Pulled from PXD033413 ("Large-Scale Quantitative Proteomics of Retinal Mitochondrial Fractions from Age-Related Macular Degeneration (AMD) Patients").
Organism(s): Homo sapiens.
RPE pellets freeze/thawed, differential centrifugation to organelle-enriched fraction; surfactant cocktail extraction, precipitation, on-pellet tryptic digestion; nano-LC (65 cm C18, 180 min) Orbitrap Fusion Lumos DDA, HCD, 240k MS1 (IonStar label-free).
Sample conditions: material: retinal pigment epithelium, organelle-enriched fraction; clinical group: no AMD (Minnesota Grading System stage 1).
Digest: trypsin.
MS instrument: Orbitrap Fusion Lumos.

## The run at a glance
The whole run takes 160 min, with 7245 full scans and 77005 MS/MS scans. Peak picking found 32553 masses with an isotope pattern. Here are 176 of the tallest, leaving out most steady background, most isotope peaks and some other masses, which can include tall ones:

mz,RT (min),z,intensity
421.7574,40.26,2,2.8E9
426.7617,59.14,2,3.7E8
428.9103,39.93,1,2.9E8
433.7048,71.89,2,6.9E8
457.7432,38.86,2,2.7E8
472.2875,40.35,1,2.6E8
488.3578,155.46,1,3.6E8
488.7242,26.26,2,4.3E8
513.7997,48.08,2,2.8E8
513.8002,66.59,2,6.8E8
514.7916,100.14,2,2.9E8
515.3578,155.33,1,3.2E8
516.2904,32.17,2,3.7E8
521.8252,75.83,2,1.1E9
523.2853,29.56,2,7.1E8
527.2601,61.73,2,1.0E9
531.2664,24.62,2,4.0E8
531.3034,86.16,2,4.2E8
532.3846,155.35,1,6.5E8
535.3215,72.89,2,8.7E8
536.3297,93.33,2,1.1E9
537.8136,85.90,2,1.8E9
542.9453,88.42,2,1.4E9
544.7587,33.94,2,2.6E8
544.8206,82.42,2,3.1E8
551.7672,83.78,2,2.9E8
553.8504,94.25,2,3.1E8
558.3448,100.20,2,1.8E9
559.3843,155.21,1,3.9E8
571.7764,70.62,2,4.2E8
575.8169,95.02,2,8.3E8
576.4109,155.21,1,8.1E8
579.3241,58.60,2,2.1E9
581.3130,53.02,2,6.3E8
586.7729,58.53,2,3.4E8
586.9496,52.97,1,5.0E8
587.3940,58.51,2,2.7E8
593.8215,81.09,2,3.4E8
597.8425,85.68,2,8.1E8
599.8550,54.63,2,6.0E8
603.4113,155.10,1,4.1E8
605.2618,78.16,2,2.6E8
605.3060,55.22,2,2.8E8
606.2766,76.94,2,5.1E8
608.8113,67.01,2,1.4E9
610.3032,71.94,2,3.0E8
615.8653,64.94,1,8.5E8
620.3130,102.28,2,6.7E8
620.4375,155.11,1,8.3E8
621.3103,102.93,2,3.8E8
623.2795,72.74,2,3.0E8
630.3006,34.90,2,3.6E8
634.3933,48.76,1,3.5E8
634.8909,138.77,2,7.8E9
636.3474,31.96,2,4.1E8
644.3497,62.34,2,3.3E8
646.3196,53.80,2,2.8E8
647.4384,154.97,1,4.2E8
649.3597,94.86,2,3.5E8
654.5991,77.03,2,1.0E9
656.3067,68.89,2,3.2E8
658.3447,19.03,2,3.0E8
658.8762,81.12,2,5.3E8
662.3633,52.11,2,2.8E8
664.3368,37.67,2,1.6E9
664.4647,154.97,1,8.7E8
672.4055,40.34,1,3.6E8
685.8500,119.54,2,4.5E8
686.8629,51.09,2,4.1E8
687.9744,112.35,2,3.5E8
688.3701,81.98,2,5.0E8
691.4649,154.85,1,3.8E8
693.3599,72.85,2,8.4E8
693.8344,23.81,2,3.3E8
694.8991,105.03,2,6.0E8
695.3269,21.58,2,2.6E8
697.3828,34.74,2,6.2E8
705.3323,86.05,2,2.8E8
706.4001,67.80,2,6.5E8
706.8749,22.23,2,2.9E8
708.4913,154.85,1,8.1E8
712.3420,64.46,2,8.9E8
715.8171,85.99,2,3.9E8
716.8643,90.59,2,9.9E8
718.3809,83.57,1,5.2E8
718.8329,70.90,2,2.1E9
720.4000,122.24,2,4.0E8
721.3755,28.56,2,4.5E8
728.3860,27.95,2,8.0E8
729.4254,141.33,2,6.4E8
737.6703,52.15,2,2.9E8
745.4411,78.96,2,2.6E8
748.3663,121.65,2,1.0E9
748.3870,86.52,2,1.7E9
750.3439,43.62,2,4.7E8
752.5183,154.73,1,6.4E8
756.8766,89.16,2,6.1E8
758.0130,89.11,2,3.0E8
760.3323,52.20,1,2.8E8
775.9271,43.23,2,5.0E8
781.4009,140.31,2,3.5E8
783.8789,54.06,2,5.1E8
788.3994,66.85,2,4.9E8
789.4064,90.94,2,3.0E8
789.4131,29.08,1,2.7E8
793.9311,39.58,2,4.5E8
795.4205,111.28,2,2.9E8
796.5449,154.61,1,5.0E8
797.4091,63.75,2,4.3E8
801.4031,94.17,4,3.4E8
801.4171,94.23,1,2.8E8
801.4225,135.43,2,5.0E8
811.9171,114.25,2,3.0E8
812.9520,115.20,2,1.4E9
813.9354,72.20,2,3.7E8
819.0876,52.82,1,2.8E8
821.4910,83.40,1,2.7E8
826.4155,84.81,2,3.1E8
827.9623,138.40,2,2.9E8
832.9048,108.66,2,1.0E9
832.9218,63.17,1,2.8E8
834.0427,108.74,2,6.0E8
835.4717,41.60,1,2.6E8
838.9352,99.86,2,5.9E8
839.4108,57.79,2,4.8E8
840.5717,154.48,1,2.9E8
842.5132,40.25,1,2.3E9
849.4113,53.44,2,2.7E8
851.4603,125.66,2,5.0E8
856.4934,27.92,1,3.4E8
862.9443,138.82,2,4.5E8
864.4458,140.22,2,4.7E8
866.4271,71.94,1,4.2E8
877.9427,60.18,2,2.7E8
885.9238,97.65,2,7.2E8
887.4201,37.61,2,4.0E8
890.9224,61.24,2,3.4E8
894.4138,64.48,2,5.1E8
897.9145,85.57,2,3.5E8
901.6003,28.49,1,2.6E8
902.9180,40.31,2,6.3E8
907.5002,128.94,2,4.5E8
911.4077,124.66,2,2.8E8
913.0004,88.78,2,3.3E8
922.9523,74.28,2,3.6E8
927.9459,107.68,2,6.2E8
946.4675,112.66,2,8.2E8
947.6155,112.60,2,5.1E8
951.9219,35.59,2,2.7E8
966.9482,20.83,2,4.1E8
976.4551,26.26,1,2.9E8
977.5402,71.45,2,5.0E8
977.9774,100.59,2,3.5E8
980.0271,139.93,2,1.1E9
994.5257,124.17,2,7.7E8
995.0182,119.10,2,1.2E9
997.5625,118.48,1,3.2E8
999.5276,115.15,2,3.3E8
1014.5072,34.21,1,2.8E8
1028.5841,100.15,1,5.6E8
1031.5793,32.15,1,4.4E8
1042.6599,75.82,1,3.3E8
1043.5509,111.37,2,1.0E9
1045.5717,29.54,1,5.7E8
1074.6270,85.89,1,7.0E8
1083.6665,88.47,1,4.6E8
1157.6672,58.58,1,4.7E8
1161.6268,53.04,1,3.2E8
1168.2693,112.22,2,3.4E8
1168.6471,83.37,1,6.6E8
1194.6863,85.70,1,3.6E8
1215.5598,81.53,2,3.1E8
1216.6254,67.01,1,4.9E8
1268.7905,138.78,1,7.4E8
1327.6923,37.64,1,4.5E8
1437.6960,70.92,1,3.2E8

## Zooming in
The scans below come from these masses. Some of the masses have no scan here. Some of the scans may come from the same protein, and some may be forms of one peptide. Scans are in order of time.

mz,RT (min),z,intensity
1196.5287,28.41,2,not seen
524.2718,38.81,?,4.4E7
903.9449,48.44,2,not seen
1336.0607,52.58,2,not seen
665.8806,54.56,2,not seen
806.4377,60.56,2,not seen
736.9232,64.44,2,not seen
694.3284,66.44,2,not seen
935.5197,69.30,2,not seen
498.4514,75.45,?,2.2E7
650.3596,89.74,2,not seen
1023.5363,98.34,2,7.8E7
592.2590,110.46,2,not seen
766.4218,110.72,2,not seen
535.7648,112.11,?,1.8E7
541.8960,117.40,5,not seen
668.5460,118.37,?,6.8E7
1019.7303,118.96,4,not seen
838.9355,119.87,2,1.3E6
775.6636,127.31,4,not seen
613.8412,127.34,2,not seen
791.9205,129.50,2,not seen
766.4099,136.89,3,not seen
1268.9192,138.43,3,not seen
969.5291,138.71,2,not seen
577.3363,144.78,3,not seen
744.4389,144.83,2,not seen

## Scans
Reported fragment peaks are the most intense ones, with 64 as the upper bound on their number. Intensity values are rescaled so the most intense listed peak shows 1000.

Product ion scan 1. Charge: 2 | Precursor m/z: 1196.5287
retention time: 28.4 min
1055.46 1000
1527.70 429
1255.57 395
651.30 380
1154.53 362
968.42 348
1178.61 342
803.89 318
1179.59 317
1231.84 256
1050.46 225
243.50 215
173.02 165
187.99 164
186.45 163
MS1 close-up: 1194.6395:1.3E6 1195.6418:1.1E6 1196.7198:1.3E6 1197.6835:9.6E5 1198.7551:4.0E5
Fragment matches: y6 = 651.30, y9 = 968.42, y10 = 1055.46, y11 = 1154.53, y12 = 1255.57, y15 = 1527.70
Rank 1: SSLSGQSSMSGQTVSTTDSSTSNR
Certainty: 0.90
From: SAM and SH3 domain-containing protein 1 (SASH1, O94885)

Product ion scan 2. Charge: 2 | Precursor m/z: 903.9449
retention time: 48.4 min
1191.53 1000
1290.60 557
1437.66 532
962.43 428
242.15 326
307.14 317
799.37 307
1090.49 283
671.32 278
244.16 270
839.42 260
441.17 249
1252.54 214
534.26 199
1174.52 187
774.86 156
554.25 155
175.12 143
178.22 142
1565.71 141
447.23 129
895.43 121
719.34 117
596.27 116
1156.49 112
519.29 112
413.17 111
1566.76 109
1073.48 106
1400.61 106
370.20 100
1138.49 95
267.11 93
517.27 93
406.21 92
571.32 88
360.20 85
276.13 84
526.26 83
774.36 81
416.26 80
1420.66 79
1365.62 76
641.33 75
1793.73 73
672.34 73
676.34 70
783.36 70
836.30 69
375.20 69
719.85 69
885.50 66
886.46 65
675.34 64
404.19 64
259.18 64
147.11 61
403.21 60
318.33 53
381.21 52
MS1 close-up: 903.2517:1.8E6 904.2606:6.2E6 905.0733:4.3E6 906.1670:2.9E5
Fragment matches: y1 = 175.12, y3 = 360.20, y4 = 447.23, y5 = 534.26, y6 = 671.32, y7 = 799.37, y8 = 962.43, y9 = 1090.49, y10 = 1191.53, y10²⁺ = 596.27, y11 = 1290.60, y12 = 1437.66, y12²⁺ = 719.34, y13 = 1565.71, y13²⁺ = 783.36, b3 = 242.15, b4 = 370.20, b5 = 517.27, y10-NH3 = 1174.52, y12-NH3 = 1420.66, y13-H2O²⁺ = 774.36, y13-NH3²⁺ = 774.86, prec-NH3²⁺ = 895.43, internal-QF = 276.13, internal-QFV = 375.20
Rank 1: GAIQFVTQYQHSSGQR
Certainty: 0.99
From: Protein transport protein Sec23A (SEC23A, Q15436)

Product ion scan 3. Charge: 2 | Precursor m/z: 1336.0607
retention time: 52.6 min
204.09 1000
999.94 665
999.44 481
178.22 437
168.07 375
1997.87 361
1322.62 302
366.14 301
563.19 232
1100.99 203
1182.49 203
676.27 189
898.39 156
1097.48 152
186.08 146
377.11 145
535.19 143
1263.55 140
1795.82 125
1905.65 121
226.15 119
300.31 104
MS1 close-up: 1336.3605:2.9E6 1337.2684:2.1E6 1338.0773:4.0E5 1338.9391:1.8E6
Fragment matches: b3 = 377.11, b4 = 563.19, b5 = 676.27, oxonium HexNAc-2H2O = 168.07, oxonium HexNAc-H2O = 186.08, oxonium HexNAc = 204.09, oxonium HexHexNAc = 366.14, Y1²⁺ = 999.44, Y2²⁺ = 1100.99, Y1 = 1997.87, internal-PK = 226.15, Y1²⁺ iso1 = 999.94
Rank 1: TC[Carbamidomethyl]DWLPKPNMSASC[Carbamidomethyl]K plus an N-glycan near 876 Da; its composition is open
Certainty: 0.90
From: Prosaposin (PSAP, P07602)

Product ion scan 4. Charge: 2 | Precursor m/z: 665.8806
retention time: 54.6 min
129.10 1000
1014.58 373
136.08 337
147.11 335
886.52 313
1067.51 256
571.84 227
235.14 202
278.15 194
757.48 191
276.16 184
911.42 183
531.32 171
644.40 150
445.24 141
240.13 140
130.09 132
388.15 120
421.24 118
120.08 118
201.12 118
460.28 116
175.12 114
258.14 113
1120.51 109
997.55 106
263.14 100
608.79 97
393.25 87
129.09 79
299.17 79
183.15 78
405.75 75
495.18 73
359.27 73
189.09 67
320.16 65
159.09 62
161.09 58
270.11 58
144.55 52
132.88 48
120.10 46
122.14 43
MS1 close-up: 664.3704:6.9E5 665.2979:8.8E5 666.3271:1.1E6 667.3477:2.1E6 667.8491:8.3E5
Fragment matches: y1 = 147.11, y2 = 276.16, y4 = 460.28, y5 = 531.32, y6 = 644.40, y7 = 757.48, y8 = 886.52, y9 = 1014.58, y10²⁺ = 571.84, b2 = 189.09, b4 = 445.24, y1-H2O = 129.10, y1-NH3 = 130.09, y2-H2O = 258.14, y9-NH3 = 997.55, b3-H2O = 299.17, a2 = 161.09
Rank 1: STKQEILAALEK
Certainty: 0.99
From: Prosaposin (PSAP, P07602)

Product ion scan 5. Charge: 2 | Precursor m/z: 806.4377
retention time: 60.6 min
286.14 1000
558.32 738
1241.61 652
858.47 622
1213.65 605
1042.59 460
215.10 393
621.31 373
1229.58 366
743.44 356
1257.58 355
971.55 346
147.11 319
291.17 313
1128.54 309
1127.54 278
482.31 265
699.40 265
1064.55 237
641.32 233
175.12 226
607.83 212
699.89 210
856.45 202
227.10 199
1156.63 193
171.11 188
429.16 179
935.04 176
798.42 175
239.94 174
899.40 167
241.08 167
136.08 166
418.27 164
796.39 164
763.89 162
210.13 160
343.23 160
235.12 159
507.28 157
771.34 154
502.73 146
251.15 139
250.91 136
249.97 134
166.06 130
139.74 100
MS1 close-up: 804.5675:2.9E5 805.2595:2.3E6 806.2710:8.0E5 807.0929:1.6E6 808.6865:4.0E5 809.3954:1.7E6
Fragment matches: y1 = 147.11, y3 = 291.17, y6 = 558.32, y8 = 743.44, y9 = 858.47, y10 = 971.55, y11 = 1042.59, y12 = 1156.63, y13 = 1213.65, y15²⁺ = 699.40, b2 = 215.10, b3 = 286.14, b7 = 641.32, internal-LG = 171.11
Rank 1: VDALGNAIDGKGPIGSK
Certainty: 0.99
From: ATP synthase F(1) complex subunit alpha, mitochondrial (ATP5F1A, P25705)

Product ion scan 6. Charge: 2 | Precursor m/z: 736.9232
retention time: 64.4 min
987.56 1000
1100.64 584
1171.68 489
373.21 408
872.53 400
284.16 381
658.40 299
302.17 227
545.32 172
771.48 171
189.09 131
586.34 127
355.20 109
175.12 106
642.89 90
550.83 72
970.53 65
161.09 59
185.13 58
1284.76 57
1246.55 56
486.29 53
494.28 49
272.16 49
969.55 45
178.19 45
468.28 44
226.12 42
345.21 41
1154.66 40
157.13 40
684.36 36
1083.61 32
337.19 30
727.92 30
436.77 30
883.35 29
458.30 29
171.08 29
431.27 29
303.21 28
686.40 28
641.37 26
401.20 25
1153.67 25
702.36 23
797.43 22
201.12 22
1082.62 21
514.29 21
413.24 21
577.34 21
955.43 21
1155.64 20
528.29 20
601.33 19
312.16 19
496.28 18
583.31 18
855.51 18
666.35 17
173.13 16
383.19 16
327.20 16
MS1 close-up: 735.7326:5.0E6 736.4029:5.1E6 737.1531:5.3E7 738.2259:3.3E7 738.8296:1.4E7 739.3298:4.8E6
Fragment matches: y1 = 175.12, y2 = 303.21, y3 = 431.27, y4 = 545.32, y5 = 658.40, y6 = 771.48, y7 = 872.53, y7²⁺ = 436.77, y8 = 987.56, y8²⁺ = 494.28, y9 = 1100.64, y9²⁺ = 550.83, y10 = 1171.68, y10²⁺ = 586.34, y11 = 1284.76, y11²⁺ = 642.89, y12²⁺ = 686.40, b2 = 189.09, b3 = 302.17, b4 = 373.21, b5 = 486.29, b7 = 702.36, y4-NH3 = 528.29, y5-NH3 = 641.37, y7-NH3 = 855.51, y8-H2O = 969.55, y8-NH3 = 970.53, y9-NH3 = 1083.61, y10-H2O = 1153.67, y10-NH3 = 1154.66, y10-H2O²⁺ = 577.34, b2-H2O = 171.08, b3-H2O = 284.16, b4-H2O = 355.20, b5-H2O = 468.28, b6-H2O = 583.31, b7-H2O = 684.36, b8-H2O = 797.43, a2 = 161.09, a4 = 345.21, a5 = 458.30, prec-H2O²⁺ = 727.92, internal-IA-CO = 157.13, internal-SI-CO = 173.13, internal-IA = 185.13, internal-SI = 201.12, internal-SIA = 272.16, internal-AIDT = 401.20, internal-IAID = 413.24
Rank 1: TSIAIDTIINQKR
Certainty: 0.99
From: ATP synthase F(1) complex subunit alpha, mitochondrial (ATP5F1A, P25705)

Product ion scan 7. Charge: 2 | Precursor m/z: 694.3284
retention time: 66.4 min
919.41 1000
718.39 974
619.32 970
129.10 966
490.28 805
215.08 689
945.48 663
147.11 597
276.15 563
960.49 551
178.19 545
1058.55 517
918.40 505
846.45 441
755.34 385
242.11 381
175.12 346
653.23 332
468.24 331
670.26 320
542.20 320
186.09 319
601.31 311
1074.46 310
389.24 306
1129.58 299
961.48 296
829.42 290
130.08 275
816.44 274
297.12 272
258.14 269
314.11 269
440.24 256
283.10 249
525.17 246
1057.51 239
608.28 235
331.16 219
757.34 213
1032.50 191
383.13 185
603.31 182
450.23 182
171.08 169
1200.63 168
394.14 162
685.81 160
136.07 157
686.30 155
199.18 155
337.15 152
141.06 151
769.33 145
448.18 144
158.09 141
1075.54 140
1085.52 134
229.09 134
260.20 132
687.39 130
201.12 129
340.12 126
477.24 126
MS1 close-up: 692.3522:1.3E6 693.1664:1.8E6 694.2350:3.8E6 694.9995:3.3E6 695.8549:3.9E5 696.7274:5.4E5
Fragment matches: y1 = 147.11, y2 = 276.15, y3 = 389.24, y4 = 490.28, y5 = 619.32, y6 = 718.39, y7 = 846.45, y8 = 960.49, b3 = 314.11, b5 = 542.20, b6 = 670.26, b7 = 769.33, y1-H2O = 129.10, y1-NH3 = 130.08, y2-H2O = 258.14, y5-H2O = 601.31, y7-NH3 = 829.42, y9-NH3 = 1057.51, b5-NH3 = 525.17, b6-NH3 = 653.23, a2 = 215.08, prec-NH3²⁺ = 685.81, internal-AN-CO = 158.09, internal-AN = 186.09, internal-NN = 229.09
Rank 1: C[Pyro-carbamidomethyl]VANNQVETLEK
Certainty: 0.70
Lower-ranked matches: anything else [0.30]
From: Leucine-rich PPR motif-containing protein, mitochondrial (LRPPRC, P42704), if the peptide is right

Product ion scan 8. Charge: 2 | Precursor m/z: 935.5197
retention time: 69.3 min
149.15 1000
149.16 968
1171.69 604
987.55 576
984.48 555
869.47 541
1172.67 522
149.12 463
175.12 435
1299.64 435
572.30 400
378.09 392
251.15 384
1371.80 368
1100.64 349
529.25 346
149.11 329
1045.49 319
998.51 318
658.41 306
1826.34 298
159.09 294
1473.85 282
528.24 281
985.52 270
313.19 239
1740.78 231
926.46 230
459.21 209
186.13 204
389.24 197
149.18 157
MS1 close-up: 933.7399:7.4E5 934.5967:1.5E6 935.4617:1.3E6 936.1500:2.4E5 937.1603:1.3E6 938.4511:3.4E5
Against scan 6, the neutral mass is about 397.19 Da heavier. The peaks in common include that scan's y1, y5, y8, y9 and y10.
Fragment matches: y1 = 175.12, y5 = 658.41, y8 = 987.55, y9 = 1100.64, y10 = 1171.69, y12 = 1371.80, b10 = 998.51
Rank 1: [Gln->pyro-Glu]-QTGKTSIAIDTIINQKR
Certainty: 0.90
From: ATP synthase F(1) complex subunit alpha, mitochondrial (ATP5F1A, P25705)

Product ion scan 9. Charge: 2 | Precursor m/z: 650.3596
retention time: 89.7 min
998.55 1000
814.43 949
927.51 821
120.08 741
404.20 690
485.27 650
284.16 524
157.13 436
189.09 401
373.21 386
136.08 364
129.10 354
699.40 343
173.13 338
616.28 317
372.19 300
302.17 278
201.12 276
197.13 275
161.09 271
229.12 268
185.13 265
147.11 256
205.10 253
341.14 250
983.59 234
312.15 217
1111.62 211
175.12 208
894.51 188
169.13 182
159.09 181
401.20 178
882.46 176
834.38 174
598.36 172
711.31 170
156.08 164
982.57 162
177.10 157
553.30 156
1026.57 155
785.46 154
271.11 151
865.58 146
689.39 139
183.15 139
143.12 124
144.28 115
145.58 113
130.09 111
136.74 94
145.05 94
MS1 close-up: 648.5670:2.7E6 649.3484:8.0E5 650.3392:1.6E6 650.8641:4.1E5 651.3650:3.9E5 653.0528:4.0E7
Fragment matches: y1 = 147.11, y3 = 372.19, y4 = 485.27, y5 = 598.36, y6 = 699.40, y7 = 814.43, y8 = 927.51, y9 = 998.55, y10 = 1111.62, b2 = 189.09, b3 = 302.17, b4 = 373.21, y1-H2O = 129.10, y1-NH3 = 130.09, b3-H2O = 284.16, a2 = 161.09, internal-IA-CO = 157.13, internal-SI-CO = 173.13, internal-IA = 185.13, internal-SI = 201.12, internal-ID = 229.12, internal-AIDT = 401.20
Rank 1: TSIAIDTIIN[Ammonia-loss]QK
Certainty: 0.45
Lower-ranked matches: TSIAIDTIINQ[Ammonia-loss]K [0.30]; anything else [0.25]
The site of the modification is ambiguous.
From: ATP synthase F(1) complex subunit alpha, mitochondrial (ATP5F1A, P25705), if the peptide is right

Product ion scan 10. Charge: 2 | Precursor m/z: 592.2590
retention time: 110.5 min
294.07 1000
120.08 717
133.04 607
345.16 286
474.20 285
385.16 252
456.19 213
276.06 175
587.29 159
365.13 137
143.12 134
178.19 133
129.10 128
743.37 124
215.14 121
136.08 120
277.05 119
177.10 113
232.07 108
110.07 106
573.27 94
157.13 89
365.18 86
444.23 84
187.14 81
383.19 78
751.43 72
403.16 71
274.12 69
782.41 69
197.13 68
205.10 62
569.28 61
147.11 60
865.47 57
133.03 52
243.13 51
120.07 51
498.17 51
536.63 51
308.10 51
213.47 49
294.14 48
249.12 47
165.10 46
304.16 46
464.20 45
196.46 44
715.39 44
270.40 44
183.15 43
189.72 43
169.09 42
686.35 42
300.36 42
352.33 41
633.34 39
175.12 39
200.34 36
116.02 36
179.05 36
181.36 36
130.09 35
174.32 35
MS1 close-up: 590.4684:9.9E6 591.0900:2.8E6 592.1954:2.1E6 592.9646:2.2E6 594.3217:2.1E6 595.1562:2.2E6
Fragment matches: y2 = 294.07, y4 = 498.17, b2 = 243.13, b3 = 403.16, b4 = 474.20, b5 = 587.29, b6 = 686.35, b7 = 743.37, y2-H2O = 276.06, b3-H2O = 385.16, b4-H2O = 456.19, b5-H2O = 569.28, a2 = 215.14, a7 = 715.39, internal-GF-CO = 177.10, internal-GF = 205.10, internal-C[Carbamidomethyl]A = 232.07, internal-IC[Carbamidomethyl] = 274.12, internal-FC[Carbamidomethyl] = 308.10, internal-IC[Carbamidomethyl]A = 345.16, internal-GFC[Carbamidomethyl] = 365.13, internal-C[Carbamidomethyl]ALV = 444.23, internal-VGFC[Carbamidomethyl] = 464.20, immonium F = 120.08, immonium C(cam) = 133.04
Rank 1: EIC[Carbamidomethyl]ALVGFC[Carbamidomethyl]D
Certainty: 0.99
From: Prosaposin (PSAP, P07602)

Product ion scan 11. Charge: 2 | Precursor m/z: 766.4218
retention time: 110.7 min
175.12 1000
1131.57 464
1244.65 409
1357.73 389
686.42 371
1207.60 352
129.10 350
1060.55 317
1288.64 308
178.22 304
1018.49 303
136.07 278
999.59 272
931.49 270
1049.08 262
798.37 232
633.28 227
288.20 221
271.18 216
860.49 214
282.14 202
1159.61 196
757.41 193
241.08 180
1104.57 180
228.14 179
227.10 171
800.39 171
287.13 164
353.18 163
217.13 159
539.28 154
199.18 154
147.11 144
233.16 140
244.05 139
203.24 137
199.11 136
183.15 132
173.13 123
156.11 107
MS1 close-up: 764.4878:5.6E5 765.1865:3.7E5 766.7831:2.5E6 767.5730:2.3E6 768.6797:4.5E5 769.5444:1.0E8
Fragment matches: y1 = 175.12, y2 = 288.20, y7 = 860.49, b3 = 282.14, b4 = 353.18, b9 = 1018.49, b10 = 1131.57, b11 = 1244.65, b12 = 1357.73, y2-NH3 = 271.18, y8-NH3 = 999.59, prec-H2O²⁺ = 757.41, immonium Y = 136.07
Rank 1: [Gln->pyro-Glu]-QAVAYRQMSLLLR
Certainty: 0.99
From: ATP synthase F(1) complex subunit alpha, mitochondrial (ATP5F1A, P25705)

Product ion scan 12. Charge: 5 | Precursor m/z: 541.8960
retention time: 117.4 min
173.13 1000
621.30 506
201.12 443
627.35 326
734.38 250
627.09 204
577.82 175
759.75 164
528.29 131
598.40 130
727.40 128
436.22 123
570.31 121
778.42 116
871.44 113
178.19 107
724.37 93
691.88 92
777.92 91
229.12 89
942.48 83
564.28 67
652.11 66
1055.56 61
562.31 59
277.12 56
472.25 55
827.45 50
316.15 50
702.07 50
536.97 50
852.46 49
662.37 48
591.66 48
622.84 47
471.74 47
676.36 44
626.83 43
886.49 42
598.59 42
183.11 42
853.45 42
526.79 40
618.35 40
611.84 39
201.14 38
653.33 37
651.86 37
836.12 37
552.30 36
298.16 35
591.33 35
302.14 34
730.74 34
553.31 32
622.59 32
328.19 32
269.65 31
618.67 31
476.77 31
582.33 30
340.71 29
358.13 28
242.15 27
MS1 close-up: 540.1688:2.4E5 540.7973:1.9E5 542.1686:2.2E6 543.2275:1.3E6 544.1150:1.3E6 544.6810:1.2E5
Fragment matches: y6 = 564.28, y7 = 621.30, y8 = 734.38, y9 = 871.44, y9²⁺ = 436.22, y10 = 942.48, y10²⁺ = 471.74, y11 = 1055.56, y11²⁺ = 528.29, y12²⁺ = 577.82, y13²⁺ = 627.35, y14²⁺ = 691.88, y15²⁺ = 727.40, y16²⁺ = 777.92, y17²⁺ = 827.45, y19³⁺ = 618.35, y22³⁺ = 730.74, y23³⁺ = 759.75, b2 = 201.12, b3 = 316.15, b8 = 853.45, b10²⁺ = 526.79, b13²⁺ = 662.37, b2-H2O = 183.11, a2 = 173.13, internal-DL = 229.12, internal-TAE = 302.14, internal-VDL = 328.19, y10²⁺ iso1 = 472.25, y16²⁺ iso1 = 778.42
Rank 1: TVDLSSHLAKVTAEVVLAHLGGGSTSR
Certainty: 0.99
From: Dolichyl-diphosphooligosaccharide--protein glycosyltransferase subunit 1 (RPN1, P04843)

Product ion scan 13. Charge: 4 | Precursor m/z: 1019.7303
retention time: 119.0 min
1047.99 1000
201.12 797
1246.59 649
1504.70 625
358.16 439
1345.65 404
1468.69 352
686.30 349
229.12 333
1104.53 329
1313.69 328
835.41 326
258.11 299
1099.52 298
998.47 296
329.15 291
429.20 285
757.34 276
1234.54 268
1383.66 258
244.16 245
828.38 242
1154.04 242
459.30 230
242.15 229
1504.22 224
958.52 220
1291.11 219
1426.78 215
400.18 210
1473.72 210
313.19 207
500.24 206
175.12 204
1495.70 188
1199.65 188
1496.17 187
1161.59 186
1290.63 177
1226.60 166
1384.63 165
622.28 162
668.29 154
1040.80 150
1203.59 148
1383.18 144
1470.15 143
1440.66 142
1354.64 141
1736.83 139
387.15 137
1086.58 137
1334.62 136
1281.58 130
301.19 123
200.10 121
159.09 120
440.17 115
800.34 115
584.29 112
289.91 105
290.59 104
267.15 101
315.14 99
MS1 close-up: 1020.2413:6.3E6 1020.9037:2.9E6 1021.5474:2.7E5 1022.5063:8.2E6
Fragment matches: y1 = 175.12, y4 = 459.30, y7 = 835.41, y8 = 998.47, y9 = 1099.52, y10 = 1246.59, y11 = 1345.65, y12 = 1473.72, y17²⁺ = 1047.99, y18²⁺ = 1104.53, y22²⁺ = 1354.64, y25²⁺ = 1468.69, y26²⁺ = 1504.22, b2 = 229.12, b3 = 358.16, b4 = 429.20, b5 = 500.24, b7 = 686.30, b8 = 757.34, b9 = 828.38, y26-NH3²⁺ = 1495.70, b7-H2O = 668.29, a2 = 201.12, internal-QA = 200.10, internal-LQ = 242.15, internal-AAD = 258.11, internal-ALQ = 313.19, internal-AADA = 329.15, internal-EAAD = 387.15
Rank 1: DLEAADAAALQAGNGEEEILPHC[Carbamidomethyl]NLQVFTYTC[Carbamidomethyl]DVGKR
Certainty: 0.99
From: Retinol dehydrogenase 10 (RDH10, Q8IZV5)

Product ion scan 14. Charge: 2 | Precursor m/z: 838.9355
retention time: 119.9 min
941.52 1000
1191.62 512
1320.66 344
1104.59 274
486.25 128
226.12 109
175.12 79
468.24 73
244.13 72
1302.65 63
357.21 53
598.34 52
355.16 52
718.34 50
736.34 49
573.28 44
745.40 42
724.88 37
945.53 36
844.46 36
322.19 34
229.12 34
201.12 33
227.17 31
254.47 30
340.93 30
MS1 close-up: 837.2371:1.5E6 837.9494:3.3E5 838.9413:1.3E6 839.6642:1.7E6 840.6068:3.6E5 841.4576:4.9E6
Fragment matches: y1 = 175.12, y2 = 322.19, y4 = 598.34, y5 = 745.40, y6 = 844.46, y7 = 941.52, y8 = 1104.59, y9 = 1191.62, y10 = 1320.66, y11²⁺ = 724.88, b2 = 229.12, b3 = 357.21, b4 = 486.25, b5 = 573.28, b6 = 736.34, y10-H2O = 1302.65, b4-H2O = 468.24, b6-H2O = 718.34, a2 = 201.12, internal-DK = 244.13
Rank 1: LDKESYPVFYLFR
Certainty: 0.99
From: Endoplasmic reticulum resident protein 29 (ERP29, P30040)

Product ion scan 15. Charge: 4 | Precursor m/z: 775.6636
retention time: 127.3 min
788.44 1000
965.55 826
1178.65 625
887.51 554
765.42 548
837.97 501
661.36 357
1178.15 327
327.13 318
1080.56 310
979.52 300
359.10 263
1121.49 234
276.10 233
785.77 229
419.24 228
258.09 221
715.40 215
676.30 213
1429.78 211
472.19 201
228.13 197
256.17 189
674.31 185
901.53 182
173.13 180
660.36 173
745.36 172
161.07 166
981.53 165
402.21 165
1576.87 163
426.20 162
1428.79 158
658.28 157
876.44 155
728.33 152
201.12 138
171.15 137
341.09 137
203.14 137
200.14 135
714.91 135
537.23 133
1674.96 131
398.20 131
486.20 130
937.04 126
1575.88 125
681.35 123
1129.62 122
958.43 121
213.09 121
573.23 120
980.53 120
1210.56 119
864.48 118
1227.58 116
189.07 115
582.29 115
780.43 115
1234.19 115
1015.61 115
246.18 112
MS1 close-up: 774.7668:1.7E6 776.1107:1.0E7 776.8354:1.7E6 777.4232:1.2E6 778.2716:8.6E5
Fragment matches: y2 = 246.18, y6 = 660.36, y7 = 788.44, y8 = 901.53, y13 = 1428.79, y13²⁺ = 714.91, y14 = 1575.88, y15 = 1674.96, y15²⁺ = 837.97, y16²⁺ = 887.51, y17²⁺ = 937.04, y18²⁺ = 965.55, y21²⁺ = 1129.62, y22²⁺ = 1178.15, y22³⁺ = 785.77, b2 = 189.07, b3 = 276.10, b7 = 745.36, b12 = 1227.58, b3-H2O = 258.09, b5-NH3 = 486.20, b7-NH3 = 728.33, a2 = 161.07, internal-SL-CO = 173.13, internal-LN-CO = 200.14, internal-SL = 201.12, internal-PD = 213.09, internal-LN = 228.13, internal-VGV = 256.17, internal-PDN = 327.13, internal-PDNV = 426.20, internal-PDNVGV = 582.29, y13²⁺ iso1 = 715.40, y22²⁺ iso1 = 1178.65, y13 iso1 = 1429.78, y14 iso1 = 1576.87
Rank 1: GMSLNLEPDNVGVVVFGNDKLIKEGDIVK
Certainty: 0.99
From: ATP synthase F(1) complex subunit alpha, mitochondrial (ATP5F1A, P25705)
Likely interfering peptide: TGDTGMLPANYVEAI, 2+, precursor 776.37. Ions: y2 = 203.14, b7 = 676.30, y8 = 876.44, b10 = 958.43, b11 = 1121.49

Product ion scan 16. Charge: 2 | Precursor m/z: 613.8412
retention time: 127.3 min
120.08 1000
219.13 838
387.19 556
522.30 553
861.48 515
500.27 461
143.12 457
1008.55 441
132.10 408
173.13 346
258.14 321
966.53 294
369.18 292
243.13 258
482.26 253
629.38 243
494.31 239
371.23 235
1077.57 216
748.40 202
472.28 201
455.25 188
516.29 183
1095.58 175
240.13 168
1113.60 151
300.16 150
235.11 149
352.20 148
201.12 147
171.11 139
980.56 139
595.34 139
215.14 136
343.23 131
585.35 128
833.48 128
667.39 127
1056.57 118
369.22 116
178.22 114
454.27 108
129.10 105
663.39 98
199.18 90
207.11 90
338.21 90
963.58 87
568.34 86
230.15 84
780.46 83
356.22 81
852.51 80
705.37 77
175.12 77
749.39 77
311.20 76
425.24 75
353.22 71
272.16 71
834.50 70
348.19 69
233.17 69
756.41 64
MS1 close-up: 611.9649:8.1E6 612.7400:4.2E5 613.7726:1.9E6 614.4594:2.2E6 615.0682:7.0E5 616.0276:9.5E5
Fragment matches: y1 = 132.10, y2 = 219.13, y9 = 1056.57, b2 = 171.11, b3 = 272.16, b5 = 522.30, b7 = 748.40, b8 = 861.48, b9 = 1008.55, b10 = 1095.58, y2-H2O = 201.12, y3-H2O = 348.19, b10-H2O = 1077.57, a2 = 143.12, a5 = 494.31, a8 = 833.48, a9 = 980.56, internal-FS-CO = 207.11, internal-IT = 215.14, internal-FS = 235.11, internal-EL = 243.13, internal-TLH = 352.20, immonium F = 120.08
Rank 1: GITLHPELFSI
Certainty: 0.99
From: Long-chain-fatty-acid--CoA ligase 1 (ACSL1, P33121)

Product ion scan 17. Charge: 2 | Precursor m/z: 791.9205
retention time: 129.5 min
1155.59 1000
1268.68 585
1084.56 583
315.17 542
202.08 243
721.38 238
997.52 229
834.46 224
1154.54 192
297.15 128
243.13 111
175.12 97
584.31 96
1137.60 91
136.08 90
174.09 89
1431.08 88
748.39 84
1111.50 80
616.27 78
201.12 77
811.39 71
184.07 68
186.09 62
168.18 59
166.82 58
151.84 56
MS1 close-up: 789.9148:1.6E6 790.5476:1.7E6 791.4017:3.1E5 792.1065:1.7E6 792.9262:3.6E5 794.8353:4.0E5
Fragment matches: y1 = 175.12, y4 = 584.31, y5 = 721.38, y6 = 834.46, y7 = 997.52, y8 = 1084.56, y9 = 1155.59, y10 = 1268.68, b2 = 202.08, b3 = 315.17, b2-H2O = 184.07, b3-H2O = 297.15, a2 = 174.09, internal-SL = 201.12, immonium Y = 136.08
Rank 1: NSLLASYIHYVFR
Certainty: 0.99
From: Dedicator of cytokinesis protein 7 (DOCK7, Q96N67)

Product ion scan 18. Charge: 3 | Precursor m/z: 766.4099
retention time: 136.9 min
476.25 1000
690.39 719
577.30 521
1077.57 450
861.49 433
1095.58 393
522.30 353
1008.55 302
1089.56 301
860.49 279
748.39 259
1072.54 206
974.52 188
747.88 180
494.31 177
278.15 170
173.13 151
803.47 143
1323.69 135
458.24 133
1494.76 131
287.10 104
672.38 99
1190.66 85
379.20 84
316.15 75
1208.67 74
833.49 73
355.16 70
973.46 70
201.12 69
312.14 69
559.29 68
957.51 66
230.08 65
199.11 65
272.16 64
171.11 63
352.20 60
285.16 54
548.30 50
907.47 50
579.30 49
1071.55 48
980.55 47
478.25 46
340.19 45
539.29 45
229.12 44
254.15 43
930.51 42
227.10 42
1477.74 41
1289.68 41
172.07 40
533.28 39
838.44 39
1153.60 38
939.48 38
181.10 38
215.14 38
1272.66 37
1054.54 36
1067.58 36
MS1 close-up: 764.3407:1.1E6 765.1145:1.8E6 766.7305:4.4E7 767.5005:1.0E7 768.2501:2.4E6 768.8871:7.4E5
Relative to scan 16, the neutral mass is about 1070.54 Da heavier. Shared peaks include that scan's b2, b3, b5, b8, b9 and b10. Moved by the same mass: that scan's y2 to 1289.68 (y12 here).
Fragment matches: y2 = 278.15, y3 = 379.20, y4 = 476.25, y5 = 577.30, y6 = 690.39, y7 = 803.47, y8 = 860.49, y10 = 1089.56, y12 = 1289.68, b2 = 171.11, b3 = 272.16, b5 = 522.30, b8 = 861.49, b9 = 1008.55, b10 = 1095.58, b10²⁺ = 548.30, b11 = 1208.67, b12 = 1323.69, b14 = 1494.76, b14²⁺ = 747.88, y3-H2O²⁺ = 181.10, y4-H2O = 458.24, y5-H2O = 559.29, y6-H2O = 672.38, y9-NH3 = 957.51, y10-H2O = 1071.55, y10-NH3 = 1072.54, b3-H2O = 254.15, b10-H2O = 1077.57, b10-H2O²⁺ = 539.29, b11-H2O = 1190.66, b14-NH3 = 1477.74, a5 = 494.31, a8 = 833.49, a9 = 980.55, internal-NG = 172.07, internal-SI-CO = 173.13, internal-TP = 199.11, internal-SI = 201.12, internal-IT = 215.14, internal-PE = 227.10, internal-ID = 229.12, internal-DN = 230.08, internal-NGL = 285.16, internal-DNG = 287.10, internal-SID = 316.15, internal-PEL = 340.19, internal-TLH = 352.20, b14²⁺ iso1 = 748.39
Rank 1: GITLHPELFSIDNGLLTPTMK
Certainty: 0.99
From: Long-chain-fatty-acid--CoA ligase 1 (ACSL1, P33121)

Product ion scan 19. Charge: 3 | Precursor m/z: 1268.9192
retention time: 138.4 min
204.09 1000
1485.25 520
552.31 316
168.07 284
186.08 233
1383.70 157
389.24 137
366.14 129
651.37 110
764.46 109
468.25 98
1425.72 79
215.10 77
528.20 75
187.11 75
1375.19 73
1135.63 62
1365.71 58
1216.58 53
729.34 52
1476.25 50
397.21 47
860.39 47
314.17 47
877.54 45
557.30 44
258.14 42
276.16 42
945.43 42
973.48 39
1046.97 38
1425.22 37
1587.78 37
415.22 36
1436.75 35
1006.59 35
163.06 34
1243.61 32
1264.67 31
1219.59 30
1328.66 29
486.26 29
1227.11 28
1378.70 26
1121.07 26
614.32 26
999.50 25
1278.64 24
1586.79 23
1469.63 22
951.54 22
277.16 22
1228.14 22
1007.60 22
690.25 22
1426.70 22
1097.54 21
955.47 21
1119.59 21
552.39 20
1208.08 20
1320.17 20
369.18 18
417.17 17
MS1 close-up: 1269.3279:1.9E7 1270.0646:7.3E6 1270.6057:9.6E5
Fragment matches: y2 = 276.16, y3 = 389.24, y4 = 552.31, y5 = 651.37, y6 = 764.46, y7 = 877.54, y8 = 1006.59, y9 = 1135.63, y10 = 1264.67, y11 = 1365.71, y12 = 1436.75, y22²⁺ = 1227.11, b2 = 215.10, b3 = 314.17, b4 = 415.22, b5 = 486.26, b6 = 557.30, b7 = 614.32, b8 = 729.34, b9 = 860.39, b10 = 973.48, b12 = 1216.58, b18²⁺ = 945.43, y2-H2O = 258.14, b4-H2O = 397.21, b5-H2O = 468.25, b10-H2O = 955.47, a2 = 187.11, oxonium HexNAc-2H2O = 168.07, oxonium HexNAc-H2O = 186.08, oxonium HexNAc = 204.09, oxonium HexHexNAc = 366.14, oxonium Hex2HexNAc = 528.20, Y0²⁺ = 1383.70, Y1²⁺ = 1485.25, Y2²⁺ = 1586.79, internal-YL = 277.16
Rank 1: DVVTAAGDMLKDNATEEEILVYLEK with an N-glycan of about 1038 Da, composition not settled
Certainty: 0.90
From: Prosaposin (PSAP, P07602)

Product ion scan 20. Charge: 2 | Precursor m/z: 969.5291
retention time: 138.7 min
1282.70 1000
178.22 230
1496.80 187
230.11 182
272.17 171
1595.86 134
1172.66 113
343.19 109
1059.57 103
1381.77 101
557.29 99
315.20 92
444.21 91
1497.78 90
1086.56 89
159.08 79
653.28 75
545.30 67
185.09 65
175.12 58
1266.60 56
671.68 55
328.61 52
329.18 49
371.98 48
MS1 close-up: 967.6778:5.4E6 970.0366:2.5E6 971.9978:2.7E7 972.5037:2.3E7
Fragment matches: y5 = 545.30, y10 = 1086.56, y12 = 1282.70, y13 = 1381.77, y14 = 1496.80, y15 = 1595.86, b2 = 159.08, b3 = 230.11, b4 = 343.19, b6 = 557.29, a4 = 315.20
Rank 1: TGAIVDVPVGEELLGRVVD
Certainty: 0.90
From: ATP synthase F(1) complex subunit alpha, mitochondrial (ATP5F1A, P25705)

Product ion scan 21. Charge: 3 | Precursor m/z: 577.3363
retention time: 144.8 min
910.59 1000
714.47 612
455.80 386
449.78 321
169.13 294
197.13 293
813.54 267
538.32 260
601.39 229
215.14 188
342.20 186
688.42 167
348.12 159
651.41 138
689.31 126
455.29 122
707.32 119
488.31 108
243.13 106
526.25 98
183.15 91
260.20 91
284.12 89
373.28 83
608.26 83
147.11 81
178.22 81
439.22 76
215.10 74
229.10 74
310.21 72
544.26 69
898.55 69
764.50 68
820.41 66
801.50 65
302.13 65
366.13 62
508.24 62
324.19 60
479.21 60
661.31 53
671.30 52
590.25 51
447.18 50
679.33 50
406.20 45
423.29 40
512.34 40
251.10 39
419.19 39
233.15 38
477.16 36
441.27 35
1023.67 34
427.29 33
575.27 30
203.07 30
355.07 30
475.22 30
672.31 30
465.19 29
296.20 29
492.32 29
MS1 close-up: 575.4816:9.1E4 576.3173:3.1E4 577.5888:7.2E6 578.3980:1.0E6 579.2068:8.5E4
Fragment matches: y1 = 147.11, y2 = 260.20, y3 = 373.28, y4 = 488.31, y5 = 601.39, y6 = 714.47, y7 = 813.54, y8 = 910.59, y8²⁺ = 455.80, y9 = 1023.67, y9²⁺ = 512.34, b2 = 243.13, b3 = 342.20, b5 = 544.26, b6 = 707.32, b7 = 820.41, b3-H2O = 324.19, b4-H2O = 439.22, b5-H2O = 526.25, b6-H2O = 689.31, a2 = 215.14, a6 = 679.33, internal-PV-CO = 169.13, internal-PV = 197.13, internal-DS = 203.07, internal-VD = 215.10, internal-SY = 251.10, internal-VDS-H2O = 284.12, internal-VDS = 302.13, internal-LPV = 310.21, internal-DSY-H2O = 348.12, internal-DSY = 366.13, internal-LPVI = 423.29, internal-VILD = 441.27, internal-ILDI = 455.29, internal-VDSY = 465.19, internal-DSYL = 479.21, internal-PVILD = 538.32, internal-PVILDI = 651.41
Rank 1: EIVDSYLPVILDIIK
Certainty: 0.99
From: Prosaposin (PSAP, P07602)

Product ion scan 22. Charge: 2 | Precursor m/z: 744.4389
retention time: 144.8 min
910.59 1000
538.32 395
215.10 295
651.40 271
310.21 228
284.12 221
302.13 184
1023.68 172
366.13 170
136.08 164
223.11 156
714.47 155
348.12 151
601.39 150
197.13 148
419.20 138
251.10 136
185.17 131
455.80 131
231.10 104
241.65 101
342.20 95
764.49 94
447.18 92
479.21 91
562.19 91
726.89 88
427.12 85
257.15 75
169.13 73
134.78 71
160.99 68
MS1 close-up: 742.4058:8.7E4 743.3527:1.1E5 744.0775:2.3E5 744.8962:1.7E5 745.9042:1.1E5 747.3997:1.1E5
Relative to scan 21, the neutral mass is about 242.12 Da lighter. The peaks in common include that scan's y5, y6, y8, y8²⁺ and y9. Moved by the same mass: that scan's b5 to 302.13 (b3 here).
Fragment matches: y5 = 601.39, y6 = 714.47, y8 = 910.59, y8²⁺ = 455.80, y9 = 1023.68, b2 = 215.10, b3 = 302.13, b3-H2O = 284.12, b4-H2O = 447.18, internal-PV-CO = 169.13, internal-PV = 197.13, internal-SY-CO = 223.11, internal-SY = 251.10, internal-LPV = 310.21, internal-DSY-H2O = 348.12, internal-DSY = 366.13, internal-DSYL = 479.21, internal-PVILD = 538.32, internal-PVILDI = 651.40, immonium Y = 136.08
Rank 1: VDSYLPVILDIIK
Certainty: 0.99
From: Prosaposin (PSAP, P07602)

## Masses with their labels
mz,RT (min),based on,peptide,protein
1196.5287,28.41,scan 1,SSLSGQSSMSGQTVSTTDSSTSNR,SASH1
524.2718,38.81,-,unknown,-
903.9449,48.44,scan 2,GAIQFVTQYQHSSGQR,SEC23A
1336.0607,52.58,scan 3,TC[Carbamidomethyl]DWLPKPNMSASC[Carbamidomethyl]K carrying about 876 Da of N-glycan of unsettled composition,PSAP
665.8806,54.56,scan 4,STKQEILAALEK,PSAP
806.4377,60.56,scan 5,VDALGNAIDGKGPIGSK,ATP5F1A
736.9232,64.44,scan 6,TSIAIDTIINQKR,ATP5F1A
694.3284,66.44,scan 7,C[Pyro-carbamidomethyl]VANNQVETLEK (uncertain),"LRPPRC, if the peptide is right"
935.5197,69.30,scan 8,[Gln->pyro-Glu]-QTGKTSIAIDTIINQKR,ATP5F1A
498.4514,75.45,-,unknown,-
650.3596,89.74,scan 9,TSIAIDTIIN[Ammonia-loss]QK (only a guess),"ATP5F1A, if the peptide is right"
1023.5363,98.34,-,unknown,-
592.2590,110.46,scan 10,EIC[Carbamidomethyl]ALVGFC[Carbamidomethyl]D,PSAP
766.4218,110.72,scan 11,[Gln->pyro-Glu]-QAVAYRQMSLLLR,ATP5F1A
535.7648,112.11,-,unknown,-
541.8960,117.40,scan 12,TVDLSSHLAKVTAEVVLAHLGGGSTSR,RPN1
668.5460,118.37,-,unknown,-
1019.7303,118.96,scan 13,DLEAADAAALQAGNGEEEILPHC[Carbamidomethyl]NLQVFTYTC[Carbamidomethyl]DVGKR,RDH10
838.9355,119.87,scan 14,LDKESYPVFYLFR,ERP29
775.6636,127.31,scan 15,GMSLNLEPDNVGVVVFGNDKLIKEGDIVK,ATP5F1A
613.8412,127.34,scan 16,GITLHPELFSI,ACSL1
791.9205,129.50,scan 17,NSLLASYIHYVFR,DOCK7
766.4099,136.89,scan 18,GITLHPELFSIDNGLLTPTMK,ACSL1
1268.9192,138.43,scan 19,"DVVTAAGDMLKDNATEEEILVYLEK with an N-glycan of about 1038 Da, composition not settled",PSAP
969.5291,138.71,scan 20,TGAIVDVPVGEELLGRVVD,ATP5F1A
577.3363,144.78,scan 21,EIVDSYLPVILDIIK,PSAP
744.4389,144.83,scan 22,VDSYLPVILDIIK,PSAP

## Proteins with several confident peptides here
- Scans 3, 4, 10, 19, 21 and 22: 6 peptides of Prosaposin (PSAP, P07602). These scans cover residues 68-122, 263-272 and 427-438 of its 524 residues.
- Scans 5, 6, 8, 11, 15 and 20: 6 peptides of ATP synthase F(1) complex subunit alpha, mitochondrial (ATP5F1A, P25705). These scans cover residues 104-132, 134-167, 215-231 and 317-329 of its 553 residues. Scan 9 may belong here too.
- Scans 16 and 18: 2 peptides of Long-chain-fatty-acid--CoA ligase 1 (ACSL1, P33121). These scans cover residues 655-675 of its 698 residues.